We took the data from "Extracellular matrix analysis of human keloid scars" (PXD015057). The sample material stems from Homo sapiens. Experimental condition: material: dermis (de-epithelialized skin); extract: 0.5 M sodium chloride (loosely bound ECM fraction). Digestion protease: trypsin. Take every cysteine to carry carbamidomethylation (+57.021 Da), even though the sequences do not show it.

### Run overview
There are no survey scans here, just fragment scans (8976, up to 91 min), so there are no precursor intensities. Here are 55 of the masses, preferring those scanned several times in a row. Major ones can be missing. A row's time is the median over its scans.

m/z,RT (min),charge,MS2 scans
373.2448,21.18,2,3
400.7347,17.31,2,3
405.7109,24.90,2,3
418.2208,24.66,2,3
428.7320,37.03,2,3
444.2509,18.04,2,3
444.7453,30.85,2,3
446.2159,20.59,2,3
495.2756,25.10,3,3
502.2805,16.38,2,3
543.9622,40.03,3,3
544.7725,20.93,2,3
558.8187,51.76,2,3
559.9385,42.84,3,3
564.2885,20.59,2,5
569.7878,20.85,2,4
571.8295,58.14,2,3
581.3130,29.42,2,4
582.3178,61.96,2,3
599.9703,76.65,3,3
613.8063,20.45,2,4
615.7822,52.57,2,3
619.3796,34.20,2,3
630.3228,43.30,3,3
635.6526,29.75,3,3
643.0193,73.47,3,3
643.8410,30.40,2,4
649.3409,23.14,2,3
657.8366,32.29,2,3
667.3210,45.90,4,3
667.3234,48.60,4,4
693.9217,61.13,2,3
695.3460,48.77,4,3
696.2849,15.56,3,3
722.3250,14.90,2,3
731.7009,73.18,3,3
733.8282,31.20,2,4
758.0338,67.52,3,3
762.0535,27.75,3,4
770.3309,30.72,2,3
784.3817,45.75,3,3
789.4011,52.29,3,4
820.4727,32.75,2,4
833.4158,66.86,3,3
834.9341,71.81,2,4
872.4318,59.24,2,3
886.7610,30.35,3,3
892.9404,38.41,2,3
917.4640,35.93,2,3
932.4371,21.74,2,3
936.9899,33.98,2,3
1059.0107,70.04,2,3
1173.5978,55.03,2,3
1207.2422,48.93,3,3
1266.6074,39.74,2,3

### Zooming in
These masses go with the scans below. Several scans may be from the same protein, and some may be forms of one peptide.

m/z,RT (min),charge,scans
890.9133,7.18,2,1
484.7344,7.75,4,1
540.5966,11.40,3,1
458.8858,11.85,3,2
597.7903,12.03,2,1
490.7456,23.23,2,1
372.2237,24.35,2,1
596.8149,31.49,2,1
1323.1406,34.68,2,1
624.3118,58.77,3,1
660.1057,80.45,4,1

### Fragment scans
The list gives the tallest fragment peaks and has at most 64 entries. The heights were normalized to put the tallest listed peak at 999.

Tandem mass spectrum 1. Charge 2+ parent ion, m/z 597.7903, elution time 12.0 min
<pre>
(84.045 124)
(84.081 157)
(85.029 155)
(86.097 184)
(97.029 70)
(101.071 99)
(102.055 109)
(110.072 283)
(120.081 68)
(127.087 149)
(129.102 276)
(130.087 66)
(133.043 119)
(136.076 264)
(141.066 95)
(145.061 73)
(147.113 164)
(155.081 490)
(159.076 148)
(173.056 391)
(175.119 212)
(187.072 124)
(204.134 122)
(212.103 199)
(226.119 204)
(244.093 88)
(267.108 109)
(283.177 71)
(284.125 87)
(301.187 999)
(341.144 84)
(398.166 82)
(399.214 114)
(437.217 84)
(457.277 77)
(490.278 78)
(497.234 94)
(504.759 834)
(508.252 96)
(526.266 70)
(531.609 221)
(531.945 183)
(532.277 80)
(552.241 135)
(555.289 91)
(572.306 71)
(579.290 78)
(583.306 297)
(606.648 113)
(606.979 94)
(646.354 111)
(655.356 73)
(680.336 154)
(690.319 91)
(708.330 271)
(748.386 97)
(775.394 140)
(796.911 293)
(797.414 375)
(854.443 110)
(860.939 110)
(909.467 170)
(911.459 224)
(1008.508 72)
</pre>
Peaks accounted for:
* 147.113 = y1 +K
* 204.134 = y2 +G
* 301.187 = y3 +P
* 457.277 = y5 +GV
* 572.306 = y6 +D
* 797.414 = y9 +PGA
* 399.214 = y9(2+)
* 854.443 = y10 +G
* 911.459 = y11 +G
* 1008.508 = y12 +P
* 504.759 = y12(2+)
* 187.072 = b2 +GE
* 284.125 = b3 +P
* 341.144 = b4 +G
* 398.166 = b5 +G
* 552.241 = b7 +PG
* 129.102 = y1-H2O
* 130.087 = y1-NH3
* 283.177 = y3-H2O
* 159.076 = a2
* 212.103 = internal-PGG
* 226.119 = internal-PGA
* 244.093 = internal-GAD
* 437.217 = internal-PGGPGA
* 497.234 = internal-PGADGV
* 84.045 = Imm-E-H2O
* 84.081 = Imm-K-NH3
* 102.055 = Imm-E
ID: GEPGGPGADGVPGK
Confidence: 99%
Protein: Collagen alpha-1(III) chain (COL3A1, P02461)

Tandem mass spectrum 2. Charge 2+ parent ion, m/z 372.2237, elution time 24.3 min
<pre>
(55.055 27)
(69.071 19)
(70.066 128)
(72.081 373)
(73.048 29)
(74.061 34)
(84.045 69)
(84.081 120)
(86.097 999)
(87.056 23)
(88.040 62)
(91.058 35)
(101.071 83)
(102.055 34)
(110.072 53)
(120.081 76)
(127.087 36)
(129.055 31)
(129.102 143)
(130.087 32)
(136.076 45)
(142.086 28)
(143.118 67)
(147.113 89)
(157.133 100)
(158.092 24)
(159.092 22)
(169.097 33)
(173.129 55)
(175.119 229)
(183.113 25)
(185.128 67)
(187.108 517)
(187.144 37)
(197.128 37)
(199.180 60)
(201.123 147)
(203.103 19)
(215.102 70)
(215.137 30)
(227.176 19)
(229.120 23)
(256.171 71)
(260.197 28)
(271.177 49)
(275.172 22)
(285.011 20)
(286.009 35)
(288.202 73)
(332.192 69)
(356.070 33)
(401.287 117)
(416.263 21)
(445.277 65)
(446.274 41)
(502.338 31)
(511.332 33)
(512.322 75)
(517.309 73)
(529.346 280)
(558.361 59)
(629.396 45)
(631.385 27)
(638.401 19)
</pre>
Peaks accounted for:
* 147.113 = y1 +K
* 275.172 = y2 +Q
* 332.192 = y3 +G
* 445.277 = y4 +L
* 558.361 = y5 +I
* 629.396 = y6 +A
* 129.102 = y1-H2O
* 130.087 = y1-NH3
* 87.056 = a1
* 158.092 = a2
* 271.177 = a3
* 84.045 = Imm-Q-NH3
* 84.081 = Imm-K-NH3
* 86.097 = Imm-L/I
* 101.071 = Imm-Q
ID: NAILGQK
Confidence: 99%
Protein: E3 ubiquitin-protein ligase TRAIP (TRAIP, Q9BWF2)

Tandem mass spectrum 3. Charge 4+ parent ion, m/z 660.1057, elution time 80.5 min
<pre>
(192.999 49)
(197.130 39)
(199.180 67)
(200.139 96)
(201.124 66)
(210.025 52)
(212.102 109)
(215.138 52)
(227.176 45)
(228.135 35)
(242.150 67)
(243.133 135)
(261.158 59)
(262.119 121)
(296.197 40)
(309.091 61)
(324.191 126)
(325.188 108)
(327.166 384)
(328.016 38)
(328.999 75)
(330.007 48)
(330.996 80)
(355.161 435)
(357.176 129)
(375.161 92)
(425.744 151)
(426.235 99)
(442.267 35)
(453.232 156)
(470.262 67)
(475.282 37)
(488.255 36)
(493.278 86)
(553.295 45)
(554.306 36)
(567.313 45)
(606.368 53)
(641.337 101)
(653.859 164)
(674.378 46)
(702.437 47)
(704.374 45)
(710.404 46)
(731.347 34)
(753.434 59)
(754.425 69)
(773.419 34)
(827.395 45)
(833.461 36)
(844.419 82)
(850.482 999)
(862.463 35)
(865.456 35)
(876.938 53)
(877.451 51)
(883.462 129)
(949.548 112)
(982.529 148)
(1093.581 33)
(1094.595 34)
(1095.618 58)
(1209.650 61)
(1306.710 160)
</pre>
Peaks accounted for:
* 261.158 = y2 +NK
* 554.306 = y5 +VGH
* 641.337 = y6 +S
* 754.425 = y7 +L
* 883.462 = y8 +E
* 982.529 = y9 +V
* 1095.618 = y10 +I
* 1209.650 = y11 +N
* 1306.710 = y12 +P
* 653.859 = y12(2+)
* 710.404 = y13(2+) +L
* 242.150 = b2 +LQ
* 357.176 = b3 +D
* 470.262 = b4 +I
* 567.313 = b5 +P
* 844.419 = b7 +YN
* 865.456 = y8-H2O
* 453.232 = b4-NH3
* 827.395 = b7-NH3
* 442.267 = a4
* 325.188 = internal-NLP
* 553.295 = internal-PNIVE
ID: LQDIPYNIFNLPNIVELSVGHNK
Confidence: 99%
Protein: Osteomodulin (OMD, Q99983)

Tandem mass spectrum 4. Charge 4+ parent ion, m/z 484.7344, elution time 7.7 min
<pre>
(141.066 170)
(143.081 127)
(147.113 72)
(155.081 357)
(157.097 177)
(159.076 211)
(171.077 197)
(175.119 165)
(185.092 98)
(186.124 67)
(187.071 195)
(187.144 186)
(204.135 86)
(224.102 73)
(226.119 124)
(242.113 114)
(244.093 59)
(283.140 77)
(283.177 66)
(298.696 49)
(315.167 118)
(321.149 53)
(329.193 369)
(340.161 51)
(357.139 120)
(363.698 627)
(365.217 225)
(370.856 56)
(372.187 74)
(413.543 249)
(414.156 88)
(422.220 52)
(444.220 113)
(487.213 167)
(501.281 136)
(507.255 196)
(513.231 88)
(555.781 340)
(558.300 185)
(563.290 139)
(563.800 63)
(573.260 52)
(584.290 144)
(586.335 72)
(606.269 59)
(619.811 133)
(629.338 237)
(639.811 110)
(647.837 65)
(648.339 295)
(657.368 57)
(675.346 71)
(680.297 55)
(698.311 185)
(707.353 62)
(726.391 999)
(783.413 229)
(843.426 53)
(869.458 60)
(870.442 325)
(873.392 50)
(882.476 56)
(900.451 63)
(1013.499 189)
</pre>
Peaks accounted for:
* 175.119 = y1 +R
* 329.193 = y3 +GP
* 444.220 = y4 +D
* 629.338 = y6 +GK
* 726.391 = y7 +P
* 363.698 = y7(2+)
* 882.476 = y9 +GV
* 563.290 = y12(2+) +GAD
* 619.811 = y13(2+) +P[+15.9949]
* 413.543 = y13(3+)
* 487.213 = b5
* 321.149 = b7(2+) +PG
* 698.311 = b8 +G
* 639.811 = y14-NH3(2+)
* 283.140 = b3-H2O
* 340.161 = b4-H2O
* 171.077 = b4-NH3(2+)
* 680.297 = b8-H2O
* 155.081 = internal-PG
* 157.097 = internal-GV
* 159.076 = internal-GE-CO
* 186.124 = internal-KG
* 187.071 = internal-GE
* 242.113 = internal-P[+15.9949]GA
* 244.093 = internal-GAD
* 283.177 = internal-PGK
* 315.167 = internal-KGE
* 357.139 = internal-P[+15.9949]GAD
* 513.231 = internal-P[+15.9949]GADGV
ID: GDKGEPGGP[+15.9949]GADGVPGKDGPR
Confidence: 55%
Protein: Collagen alpha-1(III) chain (COL3A1, P02461), if the peptide is right

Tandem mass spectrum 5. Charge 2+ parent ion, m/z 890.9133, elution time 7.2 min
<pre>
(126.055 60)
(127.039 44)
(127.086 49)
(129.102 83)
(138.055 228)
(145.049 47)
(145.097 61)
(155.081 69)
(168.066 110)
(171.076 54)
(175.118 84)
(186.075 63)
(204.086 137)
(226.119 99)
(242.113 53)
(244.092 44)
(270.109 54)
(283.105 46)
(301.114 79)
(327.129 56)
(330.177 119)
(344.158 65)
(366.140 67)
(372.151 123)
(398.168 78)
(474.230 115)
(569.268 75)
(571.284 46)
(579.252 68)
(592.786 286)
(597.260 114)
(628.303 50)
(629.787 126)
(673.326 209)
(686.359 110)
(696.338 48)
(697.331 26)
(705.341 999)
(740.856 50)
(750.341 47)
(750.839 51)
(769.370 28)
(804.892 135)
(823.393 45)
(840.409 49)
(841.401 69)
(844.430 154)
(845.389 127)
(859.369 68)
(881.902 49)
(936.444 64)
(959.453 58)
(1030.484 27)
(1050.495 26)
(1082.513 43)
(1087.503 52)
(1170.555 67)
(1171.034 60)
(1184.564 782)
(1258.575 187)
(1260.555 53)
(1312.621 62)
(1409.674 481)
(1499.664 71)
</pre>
Peaks accounted for:
* 175.118 = y1 +R
* 474.230 = y4 +P[+15.9949]GE
* 673.326 = y7 +AGA
* 1030.484 = y11
* 1087.503 = y12 +G
* 1184.564 = y13 +P
* 592.786 = y13(2+)
* 628.303 = y14(2+) +A
* 1312.621 = y15 +G
* 1409.674 = y16 +P
* 705.341 = y16(2+)
* 740.856 = y17(2+) +A
* 769.370 = y18(2+) +G
* 804.892 = y19(2+) +A
* 244.092 = b3 +GDA
* 301.114 = b4 +G
* 372.151 = b5 +A
* 597.260 = b8 +PGA
* 936.444 = b12
* 344.158 = y3-NH3
* 696.338 = y16-H2O(2+)
* 283.105 = b4-H2O
* 579.252 = b8-H2O
* 569.268 = a8
* 881.902 = p-H2O(2+)
* 127.086 = internal-PG-CO
* 155.081 = internal-PG
* 171.076 = internal-P[+15.9949]G
* 226.119 = internal-GAP
* 242.113 = internal-GAP[+15.9949]
ID: GDAGAPGAPGGKGDAGAP[+15.9949]GER
Confidence: 70%
Protein: Collagen alpha-1(III) chain (COL3A1, P02461), if the peptide is right

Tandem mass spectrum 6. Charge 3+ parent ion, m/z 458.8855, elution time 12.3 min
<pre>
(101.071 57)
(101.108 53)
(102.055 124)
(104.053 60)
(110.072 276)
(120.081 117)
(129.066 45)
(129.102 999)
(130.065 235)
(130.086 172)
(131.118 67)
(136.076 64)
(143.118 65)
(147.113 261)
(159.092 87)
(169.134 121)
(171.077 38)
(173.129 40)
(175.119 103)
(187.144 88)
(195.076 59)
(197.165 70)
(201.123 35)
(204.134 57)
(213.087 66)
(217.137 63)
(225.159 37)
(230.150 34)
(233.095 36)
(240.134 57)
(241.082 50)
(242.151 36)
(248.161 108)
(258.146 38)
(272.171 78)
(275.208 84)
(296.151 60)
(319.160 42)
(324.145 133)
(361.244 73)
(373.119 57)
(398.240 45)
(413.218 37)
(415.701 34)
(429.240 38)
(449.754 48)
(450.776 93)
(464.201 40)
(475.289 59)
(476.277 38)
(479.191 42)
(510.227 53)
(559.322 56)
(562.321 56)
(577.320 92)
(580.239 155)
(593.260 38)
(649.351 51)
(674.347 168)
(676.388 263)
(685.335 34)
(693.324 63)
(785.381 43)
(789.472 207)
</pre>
Peaks accounted for:
* 147.113 = y1 +K
* 275.208 = y2 +K
* 475.289 = y4 +AE
* 562.321 = y5 +S
* 649.351 = y6 +S
* 324.145 = b2 +HW
* 510.227 = b3 +W
* 129.102 = y1-H2O
* 130.086 = y1-NH3
* 593.260 = b4-H2O
* 296.151 = a2
* 101.108 = Imm-K
* 102.055 = Imm-E
* 110.072 = Imm-H
* 159.092 = Imm-W
ID: HWWTDSSAEKK
Confidence: 99%
Protein: Collagen alpha-1(III) chain (COL3A1, P02461)

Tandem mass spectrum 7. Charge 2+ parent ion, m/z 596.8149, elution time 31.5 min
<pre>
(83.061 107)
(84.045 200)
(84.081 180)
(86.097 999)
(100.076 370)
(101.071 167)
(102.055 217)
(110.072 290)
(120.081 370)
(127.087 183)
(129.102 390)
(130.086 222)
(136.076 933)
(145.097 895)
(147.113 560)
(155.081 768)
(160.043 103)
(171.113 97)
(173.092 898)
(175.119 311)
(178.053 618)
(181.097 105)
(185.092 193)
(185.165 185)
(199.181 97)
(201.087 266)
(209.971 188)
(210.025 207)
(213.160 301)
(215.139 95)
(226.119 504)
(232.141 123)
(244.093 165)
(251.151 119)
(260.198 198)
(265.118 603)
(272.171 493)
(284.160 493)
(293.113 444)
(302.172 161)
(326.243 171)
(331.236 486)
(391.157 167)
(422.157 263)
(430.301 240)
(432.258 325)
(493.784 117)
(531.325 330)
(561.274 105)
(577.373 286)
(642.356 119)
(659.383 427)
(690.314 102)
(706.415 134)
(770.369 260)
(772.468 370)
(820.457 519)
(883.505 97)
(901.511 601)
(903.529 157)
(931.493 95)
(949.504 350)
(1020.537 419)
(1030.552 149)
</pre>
Peaks accounted for:
* 147.113 = y1 +K
* 260.198 = y2 +L
* 331.236 = y3 +A
* 430.301 = y4 +V
* 577.373 = y5 +F
* 706.415 = y6 +E
* 820.457 = y7 +N
* 949.504 = y8 +E
* 1020.537 = y9 +A
* 173.092 = b2 +AT
* 129.102 = y1-H2O
* 130.086 = y1-NH3
* 931.493 = y8-H2O
* 155.081 = b2-H2O
* 226.119 = b3-H2O
* 145.097 = a2
* 84.045 = Imm-E-H2O
* 84.081 = Imm-K-NH3
* 86.097 = Imm-L/I
* 102.055 = Imm-E
* 120.081 = Imm-F
ID: ATAENEFVALK
Confidence: 75%
Also possible: TAAENEFVALK (15%)
Different peptides fit this precursor.
Probable co-eluting peptide: YEELQVTVGR (2+), giving y1 175.119, y2 232.141, b2 293.113, b3 422.157, y4 432.258, y5 531.325, y6 659.383, y7 772.468, y8 901.511, y9 1030.552

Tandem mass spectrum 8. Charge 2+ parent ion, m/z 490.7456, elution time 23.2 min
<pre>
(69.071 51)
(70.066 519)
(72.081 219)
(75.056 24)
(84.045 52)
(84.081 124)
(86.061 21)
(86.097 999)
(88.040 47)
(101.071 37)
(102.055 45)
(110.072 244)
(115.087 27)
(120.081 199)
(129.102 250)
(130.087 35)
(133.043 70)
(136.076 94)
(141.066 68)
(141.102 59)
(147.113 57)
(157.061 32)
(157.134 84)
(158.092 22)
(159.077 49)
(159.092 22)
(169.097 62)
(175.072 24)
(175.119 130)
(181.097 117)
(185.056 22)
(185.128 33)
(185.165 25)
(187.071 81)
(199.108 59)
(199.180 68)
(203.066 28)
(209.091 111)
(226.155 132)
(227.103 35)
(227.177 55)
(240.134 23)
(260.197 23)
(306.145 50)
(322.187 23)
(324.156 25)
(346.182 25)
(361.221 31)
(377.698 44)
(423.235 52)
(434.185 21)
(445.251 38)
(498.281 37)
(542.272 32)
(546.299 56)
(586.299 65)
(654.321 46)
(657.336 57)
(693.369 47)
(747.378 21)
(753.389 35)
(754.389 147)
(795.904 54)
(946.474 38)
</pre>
Peaks accounted for:
* 175.119 = y1 +R
* 322.187 = y2 +F
* 423.235 = y3 +T
* 586.299 = y4 +Y
* 657.336 = y5 +A
* 754.389 = y6 +P
* 377.698 = y6(2+)
* 227.103 = b2 +EP
* 324.156 = b3 +P
* 158.092 = y1-NH3
* 209.091 = b2-H2O
* 306.145 = b3-H2O
* 102.055 = a1
* 199.108 = a2
* 70.066 = Imm-P
* 84.045 = Imm-E-H2O
* 120.081 = Imm-F
* 136.076 = Imm-Y
ID: EPPAYTFR
Confidence: 99%
Protein: Prolyl 3-hydroxylase 1 (P3H1, Q32P28) (or a close relative)

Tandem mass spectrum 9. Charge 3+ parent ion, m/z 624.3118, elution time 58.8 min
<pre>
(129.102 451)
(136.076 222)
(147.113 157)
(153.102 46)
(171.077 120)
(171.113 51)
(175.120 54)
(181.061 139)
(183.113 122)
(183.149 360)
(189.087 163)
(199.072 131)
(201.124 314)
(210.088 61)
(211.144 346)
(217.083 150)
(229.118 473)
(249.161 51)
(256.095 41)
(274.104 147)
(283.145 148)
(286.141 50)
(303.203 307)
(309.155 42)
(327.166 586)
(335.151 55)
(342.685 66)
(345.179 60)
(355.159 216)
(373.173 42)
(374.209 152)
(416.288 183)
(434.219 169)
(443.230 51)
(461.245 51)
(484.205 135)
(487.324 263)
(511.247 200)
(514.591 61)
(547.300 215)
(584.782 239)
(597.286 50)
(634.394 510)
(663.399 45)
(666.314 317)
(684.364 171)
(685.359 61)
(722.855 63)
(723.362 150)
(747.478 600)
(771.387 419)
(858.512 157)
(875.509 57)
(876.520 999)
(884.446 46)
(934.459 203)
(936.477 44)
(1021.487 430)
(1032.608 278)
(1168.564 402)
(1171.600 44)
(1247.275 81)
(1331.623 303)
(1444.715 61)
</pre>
Peaks accounted for:
* 175.120 = y1 +R
* 335.151 = y2 +C
* 434.219 = y3 +V
* 547.300 = y4 +L
* 684.364 = y5 +H
* 342.685 = y5(2+)
* 771.387 = y6 +S
* 934.459 = y7 +Y
* 1021.487 = y8 +S
* 511.247 = y8(2+)
* 1168.564 = y9 +F
* 584.782 = y9(2+)
* 1331.623 = y10 +Y
* 666.314 = y10(2+)
* 1444.715 = y11 +L
* 722.855 = y11(2+)
* 514.591 = y12(3+) +P
* 229.118 = b2 +LD
* 685.359 = b6-H2O
* 201.124 = a2
* 374.209 = internal-PLY
* 136.076 = Imm-Y
ID: LDTPLYFSYSHLVCR
Confidence: 99%
Protein: Prolyl 3-hydroxylase 1 (P3H1, Q32P28)
Probable co-eluting peptide: ESGVELFAIGVK (2+), giving y1 147.113, b2 217.083, b3 274.104, y3 303.203, b4 373.173, y4 416.288, y5 487.324, y6 634.394, y7 747.478, y8 876.520, y10 1032.608

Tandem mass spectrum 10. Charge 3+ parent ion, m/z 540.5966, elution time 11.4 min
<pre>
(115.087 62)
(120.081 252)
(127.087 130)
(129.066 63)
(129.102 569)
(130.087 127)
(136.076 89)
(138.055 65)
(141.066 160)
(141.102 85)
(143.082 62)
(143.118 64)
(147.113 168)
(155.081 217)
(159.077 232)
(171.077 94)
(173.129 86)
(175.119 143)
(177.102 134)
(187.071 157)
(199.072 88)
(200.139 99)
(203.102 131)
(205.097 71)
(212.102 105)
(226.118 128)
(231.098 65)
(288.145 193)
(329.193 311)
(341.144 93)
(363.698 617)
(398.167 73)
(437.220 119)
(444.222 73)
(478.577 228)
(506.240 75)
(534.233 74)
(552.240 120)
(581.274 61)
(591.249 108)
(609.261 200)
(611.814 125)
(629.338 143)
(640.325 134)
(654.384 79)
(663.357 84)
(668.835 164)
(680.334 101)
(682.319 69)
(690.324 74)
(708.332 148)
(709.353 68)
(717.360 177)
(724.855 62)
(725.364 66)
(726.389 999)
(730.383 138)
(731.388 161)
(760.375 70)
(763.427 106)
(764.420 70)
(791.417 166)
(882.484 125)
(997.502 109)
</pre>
Against scan 1, the neutral mass is about 425.20 Da heavier. Shared peaks include scan 1's b2, b4, b5 and b7. Shifted by that mass, divided by the ion's charge: that scan's y2 to 629.338 (y6 here), y3 to 726.389 (y7 here), y5 to 882.484 (y9 here), y6 to 997.502 (y10 here), y9(2+) to 611.814 (y13(2+) here).
Peaks accounted for:
* 175.119 = y1 +R
* 329.193 = y3 +GP
* 444.222 = y4 +D
* 629.338 = y6 +GK
* 726.389 = y7 +P
* 363.698 = y7(2+)
* 882.484 = y9 +GV
* 997.502 = y10 +D
* 611.814 = y13(2+) +PGA
* 640.325 = y14(2+) +G
* 668.835 = y15(2+) +G
* 717.360 = y16(2+) +P
* 478.577 = y16(3+)
* 187.071 = b2 +GE
* 341.144 = b4 +PG
* 398.167 = b5 +G
* 552.240 = b7 +PG
* 709.353 = y7-NH3
* 534.233 = b7-H2O
* 159.077 = a2
* 127.087 = internal-PG-CO
* 129.066 = internal-GA
* 155.081 = internal-PG
* 212.102 = internal-PGG
* 226.118 = internal-PGA
ID: GEPGGPGADGVPGKDGPR
Confidence: 99%
Protein: Collagen alpha-1(III) chain (COL3A1, P02461)

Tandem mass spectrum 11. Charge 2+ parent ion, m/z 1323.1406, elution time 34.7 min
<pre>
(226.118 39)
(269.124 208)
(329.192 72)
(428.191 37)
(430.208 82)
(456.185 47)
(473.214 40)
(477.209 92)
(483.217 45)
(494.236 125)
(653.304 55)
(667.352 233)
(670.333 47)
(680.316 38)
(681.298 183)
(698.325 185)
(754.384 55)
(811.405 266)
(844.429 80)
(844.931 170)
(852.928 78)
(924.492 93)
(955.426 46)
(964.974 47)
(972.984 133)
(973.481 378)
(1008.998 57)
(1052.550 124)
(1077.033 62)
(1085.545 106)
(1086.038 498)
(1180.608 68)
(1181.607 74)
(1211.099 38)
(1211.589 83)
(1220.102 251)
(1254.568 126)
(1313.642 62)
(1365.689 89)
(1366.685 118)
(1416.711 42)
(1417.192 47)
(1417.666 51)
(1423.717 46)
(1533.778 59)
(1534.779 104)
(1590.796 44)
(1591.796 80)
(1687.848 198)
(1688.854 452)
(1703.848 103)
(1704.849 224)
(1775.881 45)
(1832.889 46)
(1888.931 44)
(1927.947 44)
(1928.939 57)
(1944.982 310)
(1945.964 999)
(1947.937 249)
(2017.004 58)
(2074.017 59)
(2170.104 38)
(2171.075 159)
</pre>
Peaks accounted for: none made
ID: not identified

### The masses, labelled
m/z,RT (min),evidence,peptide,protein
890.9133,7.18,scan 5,GDAGAPGAPGGKGDAGAP[+15.9949]GER (uncertain),"COL3A1, if the peptide is right"
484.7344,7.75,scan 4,GDKGEPGGP[+15.9949]GADGVPGKDGPR (uncertain),"COL3A1, if the peptide is right"
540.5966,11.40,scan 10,GEPGGPGADGVPGKDGPR,COL3A1
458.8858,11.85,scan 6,HWWTDSSAEKK,COL3A1
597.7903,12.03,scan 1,GEPGGPGADGVPGK,COL3A1
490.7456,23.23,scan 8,EPPAYTFR,P3H1 (or a close relative)
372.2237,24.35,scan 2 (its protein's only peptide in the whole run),NAILGQK,TRAIP (rests on one peptide)
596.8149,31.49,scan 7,ATAENEFVALK (uncertain),-
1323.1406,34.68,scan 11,not assigned,-
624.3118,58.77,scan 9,LDTPLYFSYSHLVCR,P3H1
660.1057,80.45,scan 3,LQDIPYNIFNLPNIVELSVGHNK,OMD

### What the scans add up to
- Scans 1, 6 and 10: 3 peptides of Collagen alpha-1(III) chain (COL3A1, P02461). These scans cover residues 744-761 and 1314-1324 of its 1466 residues. Scans 4 and 5 may belong here too.
- Scans 8 and 9: 2 peptides of Prolyl 3-hydroxylase 1 (P3H1, Q32P28). These scans cover residues 555-569 and 603-610 of its 736 residues. 1 of the peptides could also come from a close relative.